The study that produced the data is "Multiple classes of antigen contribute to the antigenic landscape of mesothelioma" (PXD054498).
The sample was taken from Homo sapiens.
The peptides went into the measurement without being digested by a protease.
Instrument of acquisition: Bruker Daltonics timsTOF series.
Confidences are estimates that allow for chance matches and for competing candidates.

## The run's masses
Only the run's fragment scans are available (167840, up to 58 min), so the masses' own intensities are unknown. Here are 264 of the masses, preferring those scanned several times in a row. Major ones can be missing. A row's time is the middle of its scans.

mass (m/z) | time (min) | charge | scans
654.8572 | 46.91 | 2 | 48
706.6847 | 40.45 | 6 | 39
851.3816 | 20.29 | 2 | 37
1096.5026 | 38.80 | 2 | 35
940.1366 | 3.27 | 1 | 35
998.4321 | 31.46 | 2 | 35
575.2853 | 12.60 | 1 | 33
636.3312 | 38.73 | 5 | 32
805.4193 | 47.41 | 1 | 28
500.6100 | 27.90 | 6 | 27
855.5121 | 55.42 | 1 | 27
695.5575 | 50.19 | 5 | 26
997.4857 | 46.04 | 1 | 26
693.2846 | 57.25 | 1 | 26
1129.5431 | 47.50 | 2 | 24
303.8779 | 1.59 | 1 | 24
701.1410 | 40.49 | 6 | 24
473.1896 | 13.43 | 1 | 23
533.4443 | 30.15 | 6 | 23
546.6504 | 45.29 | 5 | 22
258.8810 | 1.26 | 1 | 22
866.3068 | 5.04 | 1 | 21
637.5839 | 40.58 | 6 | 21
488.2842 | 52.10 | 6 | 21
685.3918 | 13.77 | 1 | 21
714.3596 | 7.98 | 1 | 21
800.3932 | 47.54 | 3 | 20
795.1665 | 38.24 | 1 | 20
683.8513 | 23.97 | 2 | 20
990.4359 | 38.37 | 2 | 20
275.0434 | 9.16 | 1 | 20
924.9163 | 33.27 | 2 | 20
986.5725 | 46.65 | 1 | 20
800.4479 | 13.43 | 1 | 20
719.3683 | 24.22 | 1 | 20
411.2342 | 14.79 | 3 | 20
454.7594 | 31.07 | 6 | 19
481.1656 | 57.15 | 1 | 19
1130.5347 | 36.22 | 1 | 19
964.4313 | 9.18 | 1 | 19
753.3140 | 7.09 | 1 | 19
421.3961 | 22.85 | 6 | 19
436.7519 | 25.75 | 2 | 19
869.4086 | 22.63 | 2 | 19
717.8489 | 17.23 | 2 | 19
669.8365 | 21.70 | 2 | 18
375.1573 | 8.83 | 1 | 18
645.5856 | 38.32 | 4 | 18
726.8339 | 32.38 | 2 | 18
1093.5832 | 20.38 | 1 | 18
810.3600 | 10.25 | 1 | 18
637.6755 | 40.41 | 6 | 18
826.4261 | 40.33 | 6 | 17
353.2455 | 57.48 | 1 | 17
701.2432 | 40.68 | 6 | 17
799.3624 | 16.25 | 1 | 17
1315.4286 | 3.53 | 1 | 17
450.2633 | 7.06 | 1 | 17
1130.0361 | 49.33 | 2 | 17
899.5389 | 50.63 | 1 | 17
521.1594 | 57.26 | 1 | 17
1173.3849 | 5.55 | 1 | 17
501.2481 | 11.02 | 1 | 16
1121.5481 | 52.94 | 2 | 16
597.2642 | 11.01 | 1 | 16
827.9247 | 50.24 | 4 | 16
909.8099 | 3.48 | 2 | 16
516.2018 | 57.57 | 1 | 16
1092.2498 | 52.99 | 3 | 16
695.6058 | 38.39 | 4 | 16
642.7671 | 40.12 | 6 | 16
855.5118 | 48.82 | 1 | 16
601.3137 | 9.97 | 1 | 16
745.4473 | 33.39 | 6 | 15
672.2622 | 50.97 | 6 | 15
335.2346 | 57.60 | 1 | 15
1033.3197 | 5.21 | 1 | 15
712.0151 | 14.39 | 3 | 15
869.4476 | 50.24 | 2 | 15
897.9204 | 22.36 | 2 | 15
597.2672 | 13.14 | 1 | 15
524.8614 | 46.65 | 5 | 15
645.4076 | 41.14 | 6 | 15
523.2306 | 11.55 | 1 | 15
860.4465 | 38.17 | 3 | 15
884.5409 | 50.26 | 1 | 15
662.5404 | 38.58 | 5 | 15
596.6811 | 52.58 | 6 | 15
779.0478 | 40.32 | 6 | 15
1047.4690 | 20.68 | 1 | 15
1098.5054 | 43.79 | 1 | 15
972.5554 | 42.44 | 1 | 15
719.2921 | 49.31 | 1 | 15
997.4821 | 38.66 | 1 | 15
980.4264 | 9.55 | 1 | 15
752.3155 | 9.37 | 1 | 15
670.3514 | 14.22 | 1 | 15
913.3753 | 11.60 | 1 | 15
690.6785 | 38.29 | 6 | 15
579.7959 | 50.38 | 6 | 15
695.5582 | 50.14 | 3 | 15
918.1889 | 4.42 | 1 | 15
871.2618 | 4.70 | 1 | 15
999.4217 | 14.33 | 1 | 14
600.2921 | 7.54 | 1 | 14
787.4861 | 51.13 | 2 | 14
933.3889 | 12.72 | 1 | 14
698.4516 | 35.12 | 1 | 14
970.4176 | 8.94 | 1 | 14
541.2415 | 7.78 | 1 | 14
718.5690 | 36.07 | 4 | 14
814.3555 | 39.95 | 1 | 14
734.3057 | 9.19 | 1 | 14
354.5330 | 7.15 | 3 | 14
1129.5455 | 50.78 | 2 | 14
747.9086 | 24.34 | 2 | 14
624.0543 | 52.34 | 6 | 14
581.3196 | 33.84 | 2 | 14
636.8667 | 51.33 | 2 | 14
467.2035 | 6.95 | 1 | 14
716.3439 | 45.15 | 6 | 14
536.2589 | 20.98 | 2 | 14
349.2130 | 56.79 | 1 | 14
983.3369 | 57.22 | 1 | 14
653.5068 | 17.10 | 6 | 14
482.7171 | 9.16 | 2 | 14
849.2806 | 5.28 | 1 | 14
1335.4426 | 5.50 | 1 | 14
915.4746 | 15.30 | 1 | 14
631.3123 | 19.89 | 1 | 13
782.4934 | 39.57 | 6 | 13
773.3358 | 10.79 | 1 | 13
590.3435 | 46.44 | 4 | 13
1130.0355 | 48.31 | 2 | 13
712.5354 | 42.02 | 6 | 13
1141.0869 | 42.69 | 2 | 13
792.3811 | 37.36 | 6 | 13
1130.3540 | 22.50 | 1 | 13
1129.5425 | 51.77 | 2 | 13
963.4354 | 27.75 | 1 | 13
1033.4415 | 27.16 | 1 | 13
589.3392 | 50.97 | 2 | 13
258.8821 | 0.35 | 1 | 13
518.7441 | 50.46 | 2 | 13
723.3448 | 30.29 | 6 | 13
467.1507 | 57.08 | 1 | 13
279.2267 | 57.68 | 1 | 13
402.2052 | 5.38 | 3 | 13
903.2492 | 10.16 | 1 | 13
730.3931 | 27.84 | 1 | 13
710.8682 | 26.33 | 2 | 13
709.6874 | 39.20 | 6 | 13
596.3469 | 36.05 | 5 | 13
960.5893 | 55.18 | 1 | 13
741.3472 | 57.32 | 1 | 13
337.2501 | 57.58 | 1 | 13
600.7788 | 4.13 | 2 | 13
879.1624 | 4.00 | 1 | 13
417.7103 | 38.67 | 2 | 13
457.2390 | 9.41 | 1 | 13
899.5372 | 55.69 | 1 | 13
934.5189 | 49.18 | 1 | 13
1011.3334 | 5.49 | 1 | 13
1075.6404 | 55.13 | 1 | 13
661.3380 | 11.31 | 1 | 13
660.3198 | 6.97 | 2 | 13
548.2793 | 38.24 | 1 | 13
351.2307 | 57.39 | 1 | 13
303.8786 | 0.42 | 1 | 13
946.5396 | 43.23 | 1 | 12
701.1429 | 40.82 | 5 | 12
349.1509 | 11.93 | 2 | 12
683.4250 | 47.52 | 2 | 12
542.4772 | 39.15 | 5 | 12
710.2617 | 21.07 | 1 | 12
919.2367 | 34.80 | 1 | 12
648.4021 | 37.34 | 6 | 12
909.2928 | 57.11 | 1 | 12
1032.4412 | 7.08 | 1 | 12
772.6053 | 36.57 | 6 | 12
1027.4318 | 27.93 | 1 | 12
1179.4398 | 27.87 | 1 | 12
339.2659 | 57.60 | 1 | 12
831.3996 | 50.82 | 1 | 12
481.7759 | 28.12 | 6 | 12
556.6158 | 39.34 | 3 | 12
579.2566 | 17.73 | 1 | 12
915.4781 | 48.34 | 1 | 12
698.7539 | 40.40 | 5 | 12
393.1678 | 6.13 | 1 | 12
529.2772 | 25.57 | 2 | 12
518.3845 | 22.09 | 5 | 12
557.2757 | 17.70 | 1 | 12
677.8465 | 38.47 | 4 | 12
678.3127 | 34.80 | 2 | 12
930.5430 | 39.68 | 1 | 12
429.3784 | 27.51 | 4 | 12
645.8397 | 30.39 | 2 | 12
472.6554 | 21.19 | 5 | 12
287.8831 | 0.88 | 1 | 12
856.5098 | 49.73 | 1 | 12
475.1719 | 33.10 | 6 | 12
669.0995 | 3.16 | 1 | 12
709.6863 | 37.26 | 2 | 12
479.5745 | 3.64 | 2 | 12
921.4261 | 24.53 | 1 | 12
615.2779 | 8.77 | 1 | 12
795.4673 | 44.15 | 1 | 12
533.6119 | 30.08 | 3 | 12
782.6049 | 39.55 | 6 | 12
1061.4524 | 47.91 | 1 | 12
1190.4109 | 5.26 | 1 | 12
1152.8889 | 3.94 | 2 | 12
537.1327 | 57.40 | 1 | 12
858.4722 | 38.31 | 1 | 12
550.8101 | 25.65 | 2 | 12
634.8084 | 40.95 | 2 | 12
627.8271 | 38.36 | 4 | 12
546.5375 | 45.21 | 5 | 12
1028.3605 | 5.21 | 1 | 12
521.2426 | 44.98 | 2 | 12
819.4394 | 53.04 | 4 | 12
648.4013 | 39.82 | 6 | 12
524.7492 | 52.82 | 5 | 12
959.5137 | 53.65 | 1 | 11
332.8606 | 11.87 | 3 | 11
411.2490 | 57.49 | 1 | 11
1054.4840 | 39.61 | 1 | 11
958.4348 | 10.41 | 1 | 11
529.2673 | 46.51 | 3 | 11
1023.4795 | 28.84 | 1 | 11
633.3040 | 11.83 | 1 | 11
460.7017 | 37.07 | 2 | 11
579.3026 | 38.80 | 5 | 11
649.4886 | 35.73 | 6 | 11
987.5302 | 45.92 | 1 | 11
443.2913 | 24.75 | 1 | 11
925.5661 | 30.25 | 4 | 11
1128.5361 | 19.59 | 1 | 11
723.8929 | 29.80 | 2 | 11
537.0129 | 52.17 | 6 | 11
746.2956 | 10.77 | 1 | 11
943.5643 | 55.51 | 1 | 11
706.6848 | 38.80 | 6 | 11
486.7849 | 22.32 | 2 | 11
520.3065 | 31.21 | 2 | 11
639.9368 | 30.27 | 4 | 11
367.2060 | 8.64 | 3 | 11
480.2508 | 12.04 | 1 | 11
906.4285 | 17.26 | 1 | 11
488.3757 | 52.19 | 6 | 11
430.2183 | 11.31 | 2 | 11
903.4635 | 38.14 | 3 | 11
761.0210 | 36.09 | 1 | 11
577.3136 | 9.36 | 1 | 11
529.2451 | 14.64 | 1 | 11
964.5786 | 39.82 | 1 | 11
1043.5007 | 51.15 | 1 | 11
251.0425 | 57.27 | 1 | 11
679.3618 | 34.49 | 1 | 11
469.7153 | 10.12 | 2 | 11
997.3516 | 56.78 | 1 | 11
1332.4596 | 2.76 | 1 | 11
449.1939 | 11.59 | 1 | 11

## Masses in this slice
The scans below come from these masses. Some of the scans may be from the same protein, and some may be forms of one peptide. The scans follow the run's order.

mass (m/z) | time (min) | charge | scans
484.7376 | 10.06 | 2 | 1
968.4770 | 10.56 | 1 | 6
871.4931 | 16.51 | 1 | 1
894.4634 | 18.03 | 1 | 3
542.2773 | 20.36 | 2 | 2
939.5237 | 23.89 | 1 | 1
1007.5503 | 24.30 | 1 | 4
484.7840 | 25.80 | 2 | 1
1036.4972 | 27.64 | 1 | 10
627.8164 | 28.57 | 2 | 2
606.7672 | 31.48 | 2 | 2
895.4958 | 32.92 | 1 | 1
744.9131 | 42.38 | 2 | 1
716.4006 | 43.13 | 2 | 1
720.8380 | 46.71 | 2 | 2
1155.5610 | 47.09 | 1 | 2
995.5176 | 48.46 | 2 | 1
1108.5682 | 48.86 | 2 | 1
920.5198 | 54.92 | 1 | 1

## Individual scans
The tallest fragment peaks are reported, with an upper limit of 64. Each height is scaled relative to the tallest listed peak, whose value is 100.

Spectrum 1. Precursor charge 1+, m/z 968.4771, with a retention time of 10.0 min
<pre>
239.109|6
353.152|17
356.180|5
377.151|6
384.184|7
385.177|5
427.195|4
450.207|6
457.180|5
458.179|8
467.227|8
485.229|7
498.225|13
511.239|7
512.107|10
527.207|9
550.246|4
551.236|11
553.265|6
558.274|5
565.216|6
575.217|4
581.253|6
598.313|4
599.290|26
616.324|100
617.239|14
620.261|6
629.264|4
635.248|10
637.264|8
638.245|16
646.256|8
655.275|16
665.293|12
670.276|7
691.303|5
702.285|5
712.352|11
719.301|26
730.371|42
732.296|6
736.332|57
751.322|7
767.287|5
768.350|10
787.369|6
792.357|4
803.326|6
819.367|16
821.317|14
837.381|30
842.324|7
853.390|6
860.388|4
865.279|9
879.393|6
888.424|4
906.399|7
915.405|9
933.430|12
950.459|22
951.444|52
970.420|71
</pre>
Peptide candidates:
1. THNPTNATL	99%
Peak identities: y6 at 616.32, b7 at 736.33, p-NH3 at 951.44, y7 at 730.37, b8 at 837.38, y6-NH3 at 599.29, b7-NH3 at 719.30, p-H2O at 950.46, b3 at 353.15, b8-H2O at 819.37, b6 at 665.29, y7-H2O at 712.35, PTNA internal at 384.18, PTNAT internal at 485.23, b2 at 239.11, b4 at 450.21, y6-H2O at 598.31, NPTN internal at 427.20

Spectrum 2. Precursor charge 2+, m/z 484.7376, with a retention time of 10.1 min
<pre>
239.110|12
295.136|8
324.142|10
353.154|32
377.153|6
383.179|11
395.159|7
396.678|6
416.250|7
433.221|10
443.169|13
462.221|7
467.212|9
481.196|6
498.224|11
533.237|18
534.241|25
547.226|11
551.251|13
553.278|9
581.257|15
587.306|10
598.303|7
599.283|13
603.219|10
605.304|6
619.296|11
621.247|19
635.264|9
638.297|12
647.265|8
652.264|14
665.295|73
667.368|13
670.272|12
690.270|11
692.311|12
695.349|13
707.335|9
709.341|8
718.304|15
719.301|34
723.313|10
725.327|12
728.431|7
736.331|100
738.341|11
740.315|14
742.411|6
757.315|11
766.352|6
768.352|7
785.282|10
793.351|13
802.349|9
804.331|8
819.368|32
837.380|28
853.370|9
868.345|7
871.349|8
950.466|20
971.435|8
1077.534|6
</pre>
Same neutral mass as scan 1, at another charge and at about the same time. Shared peaks include scan 1's b2, b3, b6, b7 and b8.
Peptide candidates:
1. THNPTNATL	99%
Peak identities: b7 at 736.33, b6 at 665.30, b7-NH3 at 719.30, b3 at 353.15, b8-H2O at 819.37, b8 at 837.38, b5-H2O at 533.24, b5 at 551.25, b2 at 239.11, b6-H2O++ at 324.14

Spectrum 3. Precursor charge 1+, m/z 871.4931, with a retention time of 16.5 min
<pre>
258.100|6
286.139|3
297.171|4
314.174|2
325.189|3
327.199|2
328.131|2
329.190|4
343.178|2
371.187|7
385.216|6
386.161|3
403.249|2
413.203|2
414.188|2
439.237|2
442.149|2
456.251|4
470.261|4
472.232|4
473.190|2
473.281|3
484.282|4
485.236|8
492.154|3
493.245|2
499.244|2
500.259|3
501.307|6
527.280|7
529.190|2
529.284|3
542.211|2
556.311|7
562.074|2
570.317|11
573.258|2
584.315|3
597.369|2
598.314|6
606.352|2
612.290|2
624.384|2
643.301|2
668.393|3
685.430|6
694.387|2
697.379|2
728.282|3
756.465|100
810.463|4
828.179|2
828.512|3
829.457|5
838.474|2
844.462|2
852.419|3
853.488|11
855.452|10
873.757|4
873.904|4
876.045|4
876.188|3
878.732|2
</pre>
Peptide candidates:
1. DAAIVGAVR	85%
2. DAAIRVLN	10%
The fragments do not clearly separate these candidates.
Peak identities, assuming the first: y8 at 756.47, p-H2O at 853.49, a7 at 570.32, b4 at 371.19, b6 at 527.28, y4-NH3 at 385.22, y7 at 685.43, y5 at 501.31, b7 at 598.31, b3 at 258.10, b5 at 470.26, y5-NH3 at 484.28, y7-NH3 at 668.39, y6-NH3 at 597.37, b8 at 697.38, VGAV internal at 327.20

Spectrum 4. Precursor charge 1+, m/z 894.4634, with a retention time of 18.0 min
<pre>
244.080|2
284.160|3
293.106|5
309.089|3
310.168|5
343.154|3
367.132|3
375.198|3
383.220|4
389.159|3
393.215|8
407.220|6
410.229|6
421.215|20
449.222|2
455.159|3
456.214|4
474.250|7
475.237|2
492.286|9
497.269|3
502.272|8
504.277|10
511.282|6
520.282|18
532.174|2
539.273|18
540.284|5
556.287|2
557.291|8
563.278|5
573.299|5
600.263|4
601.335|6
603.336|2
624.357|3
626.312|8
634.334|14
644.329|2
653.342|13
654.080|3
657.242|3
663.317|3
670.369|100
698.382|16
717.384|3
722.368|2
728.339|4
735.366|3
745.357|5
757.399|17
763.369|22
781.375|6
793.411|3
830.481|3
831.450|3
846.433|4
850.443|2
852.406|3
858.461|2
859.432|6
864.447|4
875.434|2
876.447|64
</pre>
Peptide candidates:
1. HSPVVNEL	99%
Peak identities: y6 at 670.37, p-H2O at 876.45, b7 at 763.37, b4 at 421.22, b5 at 520.28, PVVNE internal at 539.27, y7 at 757.40, y6-NH3 at 653.34, a5 at 492.29, b5-H2O at 502.27, a4 at 393.22, y4 at 474.25, PVVN internal at 410.23, b7-H2O at 745.36, PVVNE internal 13C at 540.28, SPVV internal at 383.22, VNE internal at 343.15, a7 at 735.37, SPV internal at 284.16, y5-NH3 at 556.29

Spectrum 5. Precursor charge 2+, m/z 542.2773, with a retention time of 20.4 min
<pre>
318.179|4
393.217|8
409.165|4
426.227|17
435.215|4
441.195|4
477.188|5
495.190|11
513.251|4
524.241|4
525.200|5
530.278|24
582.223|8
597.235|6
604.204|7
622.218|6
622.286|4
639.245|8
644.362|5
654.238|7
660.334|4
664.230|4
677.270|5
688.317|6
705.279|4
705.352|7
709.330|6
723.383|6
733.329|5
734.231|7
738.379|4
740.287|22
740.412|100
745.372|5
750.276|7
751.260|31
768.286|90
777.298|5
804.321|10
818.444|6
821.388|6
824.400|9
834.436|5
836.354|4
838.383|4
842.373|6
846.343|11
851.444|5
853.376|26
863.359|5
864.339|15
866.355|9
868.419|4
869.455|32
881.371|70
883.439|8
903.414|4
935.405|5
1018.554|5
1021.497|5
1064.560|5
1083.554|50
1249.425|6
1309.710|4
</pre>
Peptide candidates:
1. DVEPIHAFR	99%
Peak identities: y6 at 740.41, p at 1083.55, y7 at 869.46, y4 at 530.28, y7-H2O++ at 426.23, y3 at 393.22, y6-NH3 at 723.38, y7-H2O at 851.44, y4-NH3 at 513.25, b4 at 441.20
Apparently also in the isolation window: NENHSGELW [z=2] - y2 at 318.18, b4 at 495.19, b5 at 582.22, b6 at 639.25, b7 at 768.29, y7 at 842.37, b8 at 881.37

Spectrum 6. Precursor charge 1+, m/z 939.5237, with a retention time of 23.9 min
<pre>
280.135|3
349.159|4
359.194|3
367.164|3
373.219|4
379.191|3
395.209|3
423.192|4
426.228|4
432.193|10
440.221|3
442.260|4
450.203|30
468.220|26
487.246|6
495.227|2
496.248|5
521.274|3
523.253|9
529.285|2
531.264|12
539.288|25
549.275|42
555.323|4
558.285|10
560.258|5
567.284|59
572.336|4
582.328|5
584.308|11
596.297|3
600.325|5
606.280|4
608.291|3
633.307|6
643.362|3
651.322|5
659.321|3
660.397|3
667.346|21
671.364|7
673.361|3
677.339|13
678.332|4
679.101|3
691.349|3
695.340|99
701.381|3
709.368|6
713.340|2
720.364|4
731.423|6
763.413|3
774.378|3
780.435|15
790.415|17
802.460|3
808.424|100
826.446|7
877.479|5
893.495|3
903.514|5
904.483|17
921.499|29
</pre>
Peptide candidates:
1. HAASTVQIL	99%
Peak identities: b8 at 808.42, b7 at 695.34, b6 at 567.28, b6-H2O at 549.28, b5-H2O at 450.20, p-H2O at 921.50, b5 at 468.22, a6 at 539.29, a7 at 667.35, b8-H2O at 790.42, a8 at 780.44, y7 at 731.42, b4-H2O at 349.16, TVQI internal at 442.26, y8 at 802.46, a5 at 440.22, b3 at 280.14, y6-NH3 at 643.36, ASTV internal at 359.19

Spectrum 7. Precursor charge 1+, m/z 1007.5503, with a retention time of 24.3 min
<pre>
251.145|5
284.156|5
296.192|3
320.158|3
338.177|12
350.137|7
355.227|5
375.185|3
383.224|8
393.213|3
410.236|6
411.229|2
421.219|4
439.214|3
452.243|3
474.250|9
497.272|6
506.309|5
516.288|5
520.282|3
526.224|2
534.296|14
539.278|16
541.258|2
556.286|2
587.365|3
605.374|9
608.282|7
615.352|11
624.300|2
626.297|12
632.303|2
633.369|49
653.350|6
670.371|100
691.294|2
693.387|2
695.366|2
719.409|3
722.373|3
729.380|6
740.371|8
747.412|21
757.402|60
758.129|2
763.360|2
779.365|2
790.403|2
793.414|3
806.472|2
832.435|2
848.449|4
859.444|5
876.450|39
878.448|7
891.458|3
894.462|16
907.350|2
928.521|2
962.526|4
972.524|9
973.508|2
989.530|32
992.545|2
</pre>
Compared with scan 4, the neutral mass is about 113.09 Da heavier. Recurring here: scan 4's y4, y6 and y7. Shifted by that mass: scan 4's b4 to 534.30 (b5 here), b5 to 633.37 (b6 here), b7 to 876.45 (b8 here).
Peptide candidates:
1. IHSPVVNEL	99%
Peak identities: y6 at 670.37, y7 at 757.40, b6 at 633.37, b8 at 876.45, p-H2O at 989.53, b7 at 747.41, PVVNE internal at 539.28, y8 at 894.46, b5 at 534.30, b3 at 338.18, b6-H2O at 615.35, y4 at 474.25, a6 at 605.37, y7-NH3 at 740.37, SPVV internal at 383.22, PVVN internal at 410.24, y6-NH3 at 653.35, SPV internal at 284.16, a5 at 506.31, b5-H2O at 516.29, b2 at 251.15, HSPV internal at 421.22, a8 at 848.45, y3 at 375.19, a7 at 719.41, PVV internal at 296.19, y5-NH3 at 556.29

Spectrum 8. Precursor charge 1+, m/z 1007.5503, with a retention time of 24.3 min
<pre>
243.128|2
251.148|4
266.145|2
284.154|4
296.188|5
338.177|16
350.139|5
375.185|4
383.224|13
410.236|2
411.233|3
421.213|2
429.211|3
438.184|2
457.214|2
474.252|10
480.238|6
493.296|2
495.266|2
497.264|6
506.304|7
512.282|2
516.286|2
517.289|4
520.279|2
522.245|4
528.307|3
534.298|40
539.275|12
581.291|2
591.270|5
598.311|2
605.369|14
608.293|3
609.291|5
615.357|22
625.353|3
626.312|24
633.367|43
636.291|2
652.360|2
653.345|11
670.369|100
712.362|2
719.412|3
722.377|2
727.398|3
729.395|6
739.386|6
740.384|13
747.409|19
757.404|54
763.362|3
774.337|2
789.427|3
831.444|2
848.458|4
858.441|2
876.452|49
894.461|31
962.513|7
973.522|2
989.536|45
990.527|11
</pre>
Same precursor as scan 7 and at about the same time. Recurring here: scan 7's b6, b7, b8, y3, y4, y6, y7 and y8.
Peptide candidates:
1. IHSPVVNEL	99%
Peak identities: y6 at 670.37, y7 at 757.40, b8 at 876.45, p-H2O at 989.54, b6 at 633.37, b5 at 534.30, y8 at 894.46, b6-H2O at 615.36, b7 at 747.41, b3 at 338.18, a6 at 605.37, y7-NH3 at 740.38, SPVV internal at 383.22, PVVNE internal at 539.28, y6-NH3 at 653.35, p-NH3 at 990.53, y4 at 474.25, a5 at 506.30, b7-H2O at 729.40, y7-H2O at 739.39, a8 at 848.46, b2 at 251.15, SPV internal at 284.15, y3 at 375.19, a7 at 719.41, SPV-H2O internal at 266.15, b8-H2O at 858.44, y2-H2O at 243.13, b5-H2O at 516.29, PVVN internal at 410.24, HSPV internal at 421.21, y6-H2O at 652.36

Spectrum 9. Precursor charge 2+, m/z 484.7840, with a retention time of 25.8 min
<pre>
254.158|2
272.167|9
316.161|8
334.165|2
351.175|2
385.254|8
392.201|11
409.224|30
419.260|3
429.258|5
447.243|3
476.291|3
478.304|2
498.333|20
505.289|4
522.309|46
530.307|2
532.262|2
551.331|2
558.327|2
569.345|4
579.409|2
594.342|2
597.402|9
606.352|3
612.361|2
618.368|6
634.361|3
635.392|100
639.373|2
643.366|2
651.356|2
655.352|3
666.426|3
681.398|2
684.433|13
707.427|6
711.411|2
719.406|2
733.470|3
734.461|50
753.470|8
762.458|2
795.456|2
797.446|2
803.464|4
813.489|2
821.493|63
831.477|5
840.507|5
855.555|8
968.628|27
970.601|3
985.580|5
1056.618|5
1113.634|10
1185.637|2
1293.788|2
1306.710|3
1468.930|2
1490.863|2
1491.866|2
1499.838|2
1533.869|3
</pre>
Peptide candidates:
1. FSVLLPRH	98%
Peak identities: y5 at 635.39, y7 at 821.49, y6 at 734.46, y4 at 522.31, y3 at 409.22, y3-NH3 at 392.20, b3-H2O at 316.16, y5-NH3 at 618.37, y4-NH3 at 505.29, y7-H2O at 803.46, PR internal at 254.16, b3 at 334.17, b7 at 813.49, b6-H2O at 639.37

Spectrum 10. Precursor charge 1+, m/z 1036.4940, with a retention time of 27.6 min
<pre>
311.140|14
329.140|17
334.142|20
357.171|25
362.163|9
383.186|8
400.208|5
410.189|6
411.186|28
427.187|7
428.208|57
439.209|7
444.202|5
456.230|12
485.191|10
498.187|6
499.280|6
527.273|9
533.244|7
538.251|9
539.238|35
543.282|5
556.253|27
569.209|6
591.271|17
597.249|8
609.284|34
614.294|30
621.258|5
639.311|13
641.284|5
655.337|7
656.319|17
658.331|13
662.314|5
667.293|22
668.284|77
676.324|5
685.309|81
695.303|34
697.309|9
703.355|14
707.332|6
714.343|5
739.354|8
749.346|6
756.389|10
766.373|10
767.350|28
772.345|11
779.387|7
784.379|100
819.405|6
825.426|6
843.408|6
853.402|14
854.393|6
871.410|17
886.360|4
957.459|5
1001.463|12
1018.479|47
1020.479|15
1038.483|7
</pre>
Peptide candidates:
1. QEAVQEVSF	99%
Peak identities: b7 at 784.38, b6 at 685.31, b6-NH3 at 668.28, b4 at 428.21, p-H2O at 1018.48, b5-NH3 at 539.24, y5 at 609.28, b4-NH3 at 411.19, b7-NH3 at 767.35, VQE internal at 357.17, b6-H2O at 667.29, b3 at 329.14, y5-H2O at 591.27, b8 at 871.41, b8-H2O at 853.40, b7-H2O at 766.37, a7 at 756.39, b5-H2O at 538.25, y7 at 779.39, a8 at 843.41, b8-NH3 at 854.39, QEVS internal at 444.20

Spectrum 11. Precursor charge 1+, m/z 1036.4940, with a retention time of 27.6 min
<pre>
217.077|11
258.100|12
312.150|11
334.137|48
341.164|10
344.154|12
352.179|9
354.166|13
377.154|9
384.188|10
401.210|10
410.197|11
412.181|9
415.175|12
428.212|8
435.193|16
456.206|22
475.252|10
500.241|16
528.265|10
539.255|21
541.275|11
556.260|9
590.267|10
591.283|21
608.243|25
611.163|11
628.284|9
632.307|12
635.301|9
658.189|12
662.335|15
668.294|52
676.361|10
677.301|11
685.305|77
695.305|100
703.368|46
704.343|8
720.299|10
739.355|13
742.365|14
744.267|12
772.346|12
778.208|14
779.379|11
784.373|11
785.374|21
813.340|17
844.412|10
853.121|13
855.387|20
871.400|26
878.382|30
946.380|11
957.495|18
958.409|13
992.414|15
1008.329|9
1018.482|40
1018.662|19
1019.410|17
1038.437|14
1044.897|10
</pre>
The same precursor as scan 10 and at about the same time. The peaks in common include that scan's b4, b6, b7, b8 and y7.
Peptide candidates:
1. QEAVQEVSF	99%
Peak identities: b6 at 685.31, b6-NH3 at 668.29, p-H2O at 1018.48, b8 at 871.40, b2 at 258.10, b4-H2O at 410.20, b7 at 784.37, y7 at 779.38, a5 at 528.27, y3 at 352.18, b5 at 556.26, b4 at 428.21

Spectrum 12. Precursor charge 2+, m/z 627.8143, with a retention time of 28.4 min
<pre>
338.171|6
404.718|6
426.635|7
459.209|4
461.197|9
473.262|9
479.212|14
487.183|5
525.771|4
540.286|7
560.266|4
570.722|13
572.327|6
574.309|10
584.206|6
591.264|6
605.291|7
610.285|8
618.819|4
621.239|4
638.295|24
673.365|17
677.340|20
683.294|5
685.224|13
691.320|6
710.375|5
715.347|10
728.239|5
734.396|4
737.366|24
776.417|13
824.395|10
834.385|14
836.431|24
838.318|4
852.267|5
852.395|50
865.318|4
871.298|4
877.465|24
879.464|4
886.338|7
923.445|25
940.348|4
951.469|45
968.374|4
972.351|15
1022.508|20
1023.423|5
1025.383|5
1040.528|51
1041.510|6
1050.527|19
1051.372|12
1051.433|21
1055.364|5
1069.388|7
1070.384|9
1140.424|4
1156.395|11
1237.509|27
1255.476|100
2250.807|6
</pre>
Peptide candidates:
1. DVYTVHHVVW	99%
Peak identities: y8 at 1040.53, b7 at 852.40, b8 at 951.47, y7 at 877.47, y5 at 677.34, y8-H2O at 1022.51, b9 at 1050.53, b7-H2O at 834.39, b4 at 479.21, y6 at 776.42, a7 at 824.40, b6 at 715.35, b4-H2O at 461.20, VHHV internal at 473.26, y4 at 540.29, b9++ at 525.77, p-H2O++ at 618.82, b5-H2O at 560.27

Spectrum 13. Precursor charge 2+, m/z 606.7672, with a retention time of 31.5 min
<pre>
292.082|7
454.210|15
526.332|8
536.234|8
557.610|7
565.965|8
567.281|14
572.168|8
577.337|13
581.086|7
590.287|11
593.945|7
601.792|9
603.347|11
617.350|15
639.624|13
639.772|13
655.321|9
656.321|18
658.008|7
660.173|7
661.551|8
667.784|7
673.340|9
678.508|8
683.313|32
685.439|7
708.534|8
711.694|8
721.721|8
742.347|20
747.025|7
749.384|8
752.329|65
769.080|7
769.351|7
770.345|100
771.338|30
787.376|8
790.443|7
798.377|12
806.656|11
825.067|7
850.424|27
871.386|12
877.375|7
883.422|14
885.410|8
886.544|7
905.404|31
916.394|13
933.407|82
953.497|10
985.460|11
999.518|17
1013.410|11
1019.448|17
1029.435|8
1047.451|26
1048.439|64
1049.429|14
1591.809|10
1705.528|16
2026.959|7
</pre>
Peptide candidates:
1. YRDTFSYNF	95%
Peak identities: b6 at 770.35, b7 at 933.41, b6-H2O at 752.33, b5 at 683.31, a7 at 905.40, b6 13C at 771.34, b8 at 1047.45, a6 at 742.35, a8 at 1019.45, a5 at 655.32, b8-H2O at 1029.44

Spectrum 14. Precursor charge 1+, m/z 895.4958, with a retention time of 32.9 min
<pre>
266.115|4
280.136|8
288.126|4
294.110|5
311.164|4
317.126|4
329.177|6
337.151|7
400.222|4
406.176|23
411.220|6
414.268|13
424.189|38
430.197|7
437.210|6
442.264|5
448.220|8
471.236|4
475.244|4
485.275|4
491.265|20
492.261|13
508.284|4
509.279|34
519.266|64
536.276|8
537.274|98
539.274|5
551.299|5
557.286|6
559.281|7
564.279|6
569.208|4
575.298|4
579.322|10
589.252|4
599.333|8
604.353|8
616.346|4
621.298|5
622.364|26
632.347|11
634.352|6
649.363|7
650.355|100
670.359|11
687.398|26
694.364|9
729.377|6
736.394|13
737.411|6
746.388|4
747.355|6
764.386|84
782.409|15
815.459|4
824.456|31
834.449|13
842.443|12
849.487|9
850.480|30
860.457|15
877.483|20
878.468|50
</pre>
Peptide candidates:
1. AHAGSLLNL	99%
Peak identities: b7 at 650.36, b6 at 537.27, b8 at 764.39, b6-H2O at 519.27, p-NH3 at 878.47, b5 at 424.19, a6 at 509.28, y8 at 824.46, a7 at 622.36, y7 at 687.40, b5-H2O at 406.18, p-H2O at 877.48, a8 at 736.39, b7-H2O at 632.35, y7-NH3 at 670.36, y6-NH3 at 599.33, b3 at 280.14, b4 at 337.15, AGSL internal at 329.18, b8-NH3 at 747.36, y6 at 616.35, b8-H2O at 746.39

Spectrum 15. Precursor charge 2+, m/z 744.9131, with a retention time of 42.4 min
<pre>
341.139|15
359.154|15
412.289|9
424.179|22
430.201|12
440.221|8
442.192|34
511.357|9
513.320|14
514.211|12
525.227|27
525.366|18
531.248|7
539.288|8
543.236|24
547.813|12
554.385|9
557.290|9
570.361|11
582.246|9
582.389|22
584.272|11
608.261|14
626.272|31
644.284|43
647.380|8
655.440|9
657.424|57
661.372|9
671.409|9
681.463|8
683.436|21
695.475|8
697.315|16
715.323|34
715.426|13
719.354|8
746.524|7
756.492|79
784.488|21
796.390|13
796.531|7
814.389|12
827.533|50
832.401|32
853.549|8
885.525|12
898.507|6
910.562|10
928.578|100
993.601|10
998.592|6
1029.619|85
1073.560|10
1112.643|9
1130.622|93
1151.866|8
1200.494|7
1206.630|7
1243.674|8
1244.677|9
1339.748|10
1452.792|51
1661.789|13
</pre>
Peptide candidates:
1. (ac)-ASGTTTTAVKIGIIGG	99%
Peak identities: y10 at 928.58, y11 at 1029.62, y8 at 756.49, y7 at 657.42, y9 at 827.53, b7-H2O at 644.28, b5-H2O at 442.19, b8-H2O at 715.32, b9 at 832.40, b6-H2O at 543.24, b4-H2O at 341.14, b4 at 359.15, b9-H2O at 814.39, b11 at 1073.56, y10-H2O at 910.56, b14-NH3 at 1339.75, b12-NH3++ at 557.29, y12-H2O at 1112.64, b13 13C at 1244.68, AVKI internal at 412.29, b13 at 1243.67

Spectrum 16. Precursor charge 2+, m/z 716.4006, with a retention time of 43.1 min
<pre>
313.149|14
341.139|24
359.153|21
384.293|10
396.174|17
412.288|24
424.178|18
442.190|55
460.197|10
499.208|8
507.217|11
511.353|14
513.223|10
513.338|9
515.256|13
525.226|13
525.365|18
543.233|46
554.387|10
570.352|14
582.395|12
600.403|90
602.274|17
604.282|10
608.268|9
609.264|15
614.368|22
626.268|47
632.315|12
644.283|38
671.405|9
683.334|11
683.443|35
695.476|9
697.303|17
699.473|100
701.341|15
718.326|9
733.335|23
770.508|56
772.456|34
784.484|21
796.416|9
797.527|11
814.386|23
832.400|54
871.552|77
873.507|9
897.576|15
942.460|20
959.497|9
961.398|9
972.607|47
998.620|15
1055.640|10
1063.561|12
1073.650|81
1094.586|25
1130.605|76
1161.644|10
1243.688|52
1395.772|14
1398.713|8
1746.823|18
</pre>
Relative to scan 15, the neutral mass is about 57.02 Da lighter. Shared peaks include that scan's b4, b9 and b13. Moved by the same mass: that scan's y7 to 600.40 (y6 here), y8 to 699.47 (y7 here), y9 to 770.51 (y8 here), y10 to 871.55 (y9 here), y11 to 972.61 (y10 here).
Peptide candidates:
1. (ac)-ASGTTTTAVKIGIIG	99%
Peak identities: y7 at 699.47, y6 at 600.40, y11 at 1073.65, y9 at 871.55, b12 at 1130.61, y8 at 770.51, b5-H2O at 442.19, b9 at 832.40, b13 at 1243.69, y10 at 972.61, b6-H2O at 543.23, b7-H2O at 644.28, AVKI internal at 412.29, b4-H2O at 341.14, b9-H2O at 814.39, b8 at 733.34, b4 at 359.15, y11-H2O at 1055.64, b5 at 460.20

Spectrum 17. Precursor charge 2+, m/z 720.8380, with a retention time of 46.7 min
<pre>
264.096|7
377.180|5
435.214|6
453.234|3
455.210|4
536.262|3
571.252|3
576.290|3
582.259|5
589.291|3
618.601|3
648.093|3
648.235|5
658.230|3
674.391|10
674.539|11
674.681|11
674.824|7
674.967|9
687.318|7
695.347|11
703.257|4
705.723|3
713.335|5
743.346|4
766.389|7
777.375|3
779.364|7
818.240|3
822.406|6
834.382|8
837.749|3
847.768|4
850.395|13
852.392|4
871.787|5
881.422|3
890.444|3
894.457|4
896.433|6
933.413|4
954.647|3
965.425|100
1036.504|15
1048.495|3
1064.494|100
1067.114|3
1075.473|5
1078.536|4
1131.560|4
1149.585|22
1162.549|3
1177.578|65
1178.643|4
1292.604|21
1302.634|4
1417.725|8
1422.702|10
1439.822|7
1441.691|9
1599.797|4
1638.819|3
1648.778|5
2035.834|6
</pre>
Peptide candidates:
1. MFRTWGADVINM	99%
Peak identities: b9 at 1064.49, b8 at 965.43, b10 at 1177.58, a10 at 1149.59, y11-NH3 at 1292.60, a9 at 1036.50, b7 at 850.40, b6 at 779.36, y2 at 264.10, a7 at 822.41, b3 at 435.21, y3 at 377.18, b10++ at 589.29, b4 at 536.26, y10 at 1162.55

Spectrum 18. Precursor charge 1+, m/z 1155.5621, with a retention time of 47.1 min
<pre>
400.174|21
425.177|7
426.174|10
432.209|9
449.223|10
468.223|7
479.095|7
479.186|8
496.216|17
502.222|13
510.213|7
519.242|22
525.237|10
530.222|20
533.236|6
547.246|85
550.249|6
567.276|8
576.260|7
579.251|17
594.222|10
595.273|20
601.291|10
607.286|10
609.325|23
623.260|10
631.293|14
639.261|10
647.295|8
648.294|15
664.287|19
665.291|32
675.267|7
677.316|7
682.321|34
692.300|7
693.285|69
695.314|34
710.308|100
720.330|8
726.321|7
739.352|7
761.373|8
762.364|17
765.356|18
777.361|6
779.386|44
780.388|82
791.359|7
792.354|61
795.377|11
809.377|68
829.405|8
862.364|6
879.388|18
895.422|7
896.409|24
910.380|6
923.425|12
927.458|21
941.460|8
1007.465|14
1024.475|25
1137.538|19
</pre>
Peptide candidates:
1. DVANFYVSQL	99%
Peak identities: b6 at 710.31, b5 at 547.25, b6-NH3 at 693.29, b7 at 809.38, b7-NH3 at 792.35, a6 at 682.32, b9 at 1024.48, b8 at 896.41, y5 at 609.33, b4 at 400.17, b5-NH3 at 530.22, p-H2O at 1137.54, b8-NH3 at 879.39, ANFY internal at 496.22, y8 at 941.46, b6-H2O at 692.30, y6-NH3 at 739.35, b7-H2O at 791.36, NFY internal at 425.18

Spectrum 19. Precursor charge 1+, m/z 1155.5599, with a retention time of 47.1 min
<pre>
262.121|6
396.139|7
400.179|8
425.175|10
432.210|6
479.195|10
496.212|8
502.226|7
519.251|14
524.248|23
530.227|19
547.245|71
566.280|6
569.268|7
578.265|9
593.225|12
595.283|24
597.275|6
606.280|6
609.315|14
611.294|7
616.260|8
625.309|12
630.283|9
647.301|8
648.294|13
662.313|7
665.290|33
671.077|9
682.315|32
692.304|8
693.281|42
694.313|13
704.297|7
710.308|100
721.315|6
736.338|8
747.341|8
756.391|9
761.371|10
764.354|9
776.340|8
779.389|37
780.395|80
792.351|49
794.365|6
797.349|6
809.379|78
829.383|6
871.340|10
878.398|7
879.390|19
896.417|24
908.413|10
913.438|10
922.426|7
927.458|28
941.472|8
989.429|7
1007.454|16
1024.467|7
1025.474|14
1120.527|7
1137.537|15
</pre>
The same precursor as scan 18 and at about the same time. The peaks in common include that scan's b4, b5, b6, b7, b8, b9, y5 and y8.
Peptide candidates:
1. DVANFYVSQL	99%
Peak identities: b6 at 710.31, b7 at 809.38, b5 at 547.25, b7-NH3 at 792.35, b6-NH3 at 693.28, a6 at 682.32, b8 at 896.42, NFYV internal at 524.25, b5-NH3 at 530.23, b8-NH3 at 879.39, b9-NH3 at 1007.45, p-H2O at 1137.54, a5 at 519.25, y5 at 609.32, NFY internal at 425.18, y6 at 756.39, b4 at 400.18, y8 at 941.47, ANFY internal at 496.21, b6-H2O at 692.30, b9 at 1024.47, b8-H2O at 878.40, NF internal at 262.12

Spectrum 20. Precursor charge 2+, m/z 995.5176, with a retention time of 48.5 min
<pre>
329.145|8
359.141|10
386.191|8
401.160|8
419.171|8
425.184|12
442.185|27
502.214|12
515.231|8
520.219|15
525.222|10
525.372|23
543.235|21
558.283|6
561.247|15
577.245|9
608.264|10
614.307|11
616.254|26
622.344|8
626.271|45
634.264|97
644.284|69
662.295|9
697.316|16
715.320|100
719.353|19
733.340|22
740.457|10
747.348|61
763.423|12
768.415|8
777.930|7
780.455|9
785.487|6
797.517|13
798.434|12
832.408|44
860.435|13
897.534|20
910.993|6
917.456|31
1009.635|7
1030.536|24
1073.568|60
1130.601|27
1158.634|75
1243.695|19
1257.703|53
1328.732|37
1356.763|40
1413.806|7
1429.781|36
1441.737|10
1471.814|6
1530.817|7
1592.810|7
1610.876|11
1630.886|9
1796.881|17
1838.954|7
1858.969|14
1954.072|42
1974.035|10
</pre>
Compared with scan 15, the neutral mass is about 501.21 Da heavier. Shared peaks include scan 15's b9, b11 and b13. Moved by the same mass: that scan's y7 to 1158.63 (y12 here), y8 to 1257.70 (y13 here), y9 to 1328.73 (y14 here), y10 to 1429.78 (y15 here), y11 to 1530.82 (y16 here).
Peptide candidates:
1. (ac)-ASGTTTTAVKIGIIGGTGLDD	99%
Peak identities: b8-H2O at 715.32, y7 at 634.26, y12 at 1158.63, b7-H2O at 644.28, y8 at 747.35, b11 at 1073.57, y13 at 1257.70, b9 at 832.41, b14 at 1356.76, y14 at 1328.73, y15 at 1429.78, y10 at 917.46, b5-H2O at 442.19, b12 at 1130.60, y7-H2O at 616.25, y11 at 1030.54, b8 at 733.34, b6-H2O at 543.24, b13 at 1243.70, y5 at 520.22, b6 at 561.25, y20-H2O at 1858.97, y9 at 860.44, y5-H2O at 502.21, b18-H2O at 1610.88, b7 at 662.30, y6 at 577.25, b13++ at 622.34, y4-H2O at 401.16, y4 at 419.17, b15 at 1413.81, b20-H2O at 1838.95, y16 at 1530.82, b17-NH3++ at 777.93

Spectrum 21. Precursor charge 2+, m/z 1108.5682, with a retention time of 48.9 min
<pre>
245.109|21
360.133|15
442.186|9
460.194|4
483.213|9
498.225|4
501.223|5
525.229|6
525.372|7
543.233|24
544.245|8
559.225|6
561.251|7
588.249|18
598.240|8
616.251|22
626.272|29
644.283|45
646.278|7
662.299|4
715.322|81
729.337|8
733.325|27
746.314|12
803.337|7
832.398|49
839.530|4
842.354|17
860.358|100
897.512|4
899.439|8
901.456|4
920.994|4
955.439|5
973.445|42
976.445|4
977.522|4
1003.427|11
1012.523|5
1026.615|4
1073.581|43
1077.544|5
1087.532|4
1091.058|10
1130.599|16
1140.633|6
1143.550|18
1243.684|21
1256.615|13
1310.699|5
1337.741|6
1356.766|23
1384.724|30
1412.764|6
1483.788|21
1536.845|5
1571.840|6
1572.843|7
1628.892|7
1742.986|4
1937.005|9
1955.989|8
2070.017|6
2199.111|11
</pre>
Relative to scan 20, the neutral mass is about 226.10 Da heavier. Recurring here: that scan's b6, b7, b8, b9, b11, b12, b13 and b14. Shifted by that mass: scan 20's y5 to 746.31 (y7 here), y6 to 803.34 (y8 here), y7 to 860.36 (y9 here), y8 to 973.45 (y10 here), y10 to 1143.55 (y12 here).
Peptide candidates:
1. (ac)-ASGTTTTAVKIGIIGGTGLDDPE	99%
Peak identities: y9 at 860.36, b8-H2O at 715.32, b9 at 832.40, b7-H2O at 644.28, b11 at 1073.58, y10 at 973.45, y14 at 1384.72, b8 at 733.33, b6-H2O at 543.23, b14 at 1356.77, y2 at 245.11, b13 at 1243.68, y15 at 1483.79, y5 at 588.25, y12 at 1143.55, y9-H2O at 842.35, b12 at 1130.60, y3 at 360.13, y13 at 1256.62, y7 at 746.31, b5-H2O at 442.19, b6-H2O 13C at 544.25, y8 at 803.34, b18 at 1628.89, b17 13C at 1572.84, b6 at 561.25, b17 at 1571.84, y16-H2O at 1536.85, y10-H2O at 955.44, b21-H2O++ at 977.52, y19-NH3++ at 920.99, b7 at 662.30, b5 at 460.19

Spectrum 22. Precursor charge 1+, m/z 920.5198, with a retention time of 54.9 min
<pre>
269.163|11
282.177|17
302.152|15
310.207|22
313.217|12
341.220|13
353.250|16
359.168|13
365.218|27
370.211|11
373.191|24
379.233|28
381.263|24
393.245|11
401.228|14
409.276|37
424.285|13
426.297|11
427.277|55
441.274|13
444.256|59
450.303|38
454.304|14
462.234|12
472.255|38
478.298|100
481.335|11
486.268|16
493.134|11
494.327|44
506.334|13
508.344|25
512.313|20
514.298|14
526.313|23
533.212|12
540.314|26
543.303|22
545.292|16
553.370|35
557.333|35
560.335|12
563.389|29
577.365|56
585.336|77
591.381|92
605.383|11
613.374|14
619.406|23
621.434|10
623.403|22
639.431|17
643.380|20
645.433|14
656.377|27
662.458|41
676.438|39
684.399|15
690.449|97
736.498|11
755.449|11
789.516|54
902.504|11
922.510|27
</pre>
Peptide candidates:
1. MAVGLIVAF	70%
2. MNLLLAVF	20%
The fragments do not clearly separate these candidates.
Peak identities, assuming the first: b6 at 585.34, a5 at 444.26, y8 at 789.52, b5 at 472.26, y6 at 619.41, b3 at 302.15, b7 at 684.40, b4 at 359.17, b8 at 755.45, p-H2O at 902.50

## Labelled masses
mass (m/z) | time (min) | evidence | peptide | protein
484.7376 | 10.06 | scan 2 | THNPTNATL | PTP4A1 (or a close relative)
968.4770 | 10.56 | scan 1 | THNPTNATL | PTP4A1 (or a close relative)
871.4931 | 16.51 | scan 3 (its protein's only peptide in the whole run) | DAAIVGAVR | SLC2A6 (rests on one peptide)
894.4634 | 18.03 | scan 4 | HSPVVNEL | NOP58
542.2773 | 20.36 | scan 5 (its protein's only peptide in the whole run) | DVEPIHAFR | STRN4 (rests on one peptide)
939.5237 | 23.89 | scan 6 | HAASTVQIL | NOP58
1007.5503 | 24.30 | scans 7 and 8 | IHSPVVNEL | NOP58
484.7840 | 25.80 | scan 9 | FSVLLPRH | MTAP
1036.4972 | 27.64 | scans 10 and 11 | QEAVQEVSF | MAST3
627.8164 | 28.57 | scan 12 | DVYTVHHVVW | MAST3
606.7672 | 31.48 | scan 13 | YRDTFSYNF | APOBEC3F (or a close relative)
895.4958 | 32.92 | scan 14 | AHAGSLLNL | NOP58
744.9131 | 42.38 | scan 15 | (ac)-ASGTTTTAVKIGIIGG | MTAP
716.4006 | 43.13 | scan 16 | (ac)-ASGTTTTAVKIGIIG | MTAP
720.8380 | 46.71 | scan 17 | MFRTWGADVINM | MTAP
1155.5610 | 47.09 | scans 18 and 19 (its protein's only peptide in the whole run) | DVANFYVSQL | GEMIN7 (rests on one peptide)
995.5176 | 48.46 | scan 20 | (ac)-ASGTTTTAVKIGIIGGTGLDD | MTAP
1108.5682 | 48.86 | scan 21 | (ac)-ASGTTTTAVKIGIIGGTGLDDPE | MTAP
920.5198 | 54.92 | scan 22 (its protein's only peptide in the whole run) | MAVGLIVAF (uncertain) | BET1L, if the peptide is right (rests on one peptide)

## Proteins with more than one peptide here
- Scans 4, 6, 7, 8 and 14: 4 peptides of Nucleolar protein 58 (NOP58, Q9Y2X3). These scans cover residues 107-115, 300-308 and 311-319 of its 529 residues.
- Scans 9, 15, 16, 17, 20 and 21: 6 peptides of S-methyl-5'-thioadenosine phosphorylase (MTAP, Q13126). These scans cover residues 2-24, 185-196 and 276-283 of its 283 residues.
- Scans 10, 11 and 12: 2 peptides of Microtubule-associated serine/threonine-protein kinase 3 (MAST3, O60307). These scans cover residues 975-984 and 1266-1274 of its 1309 residues.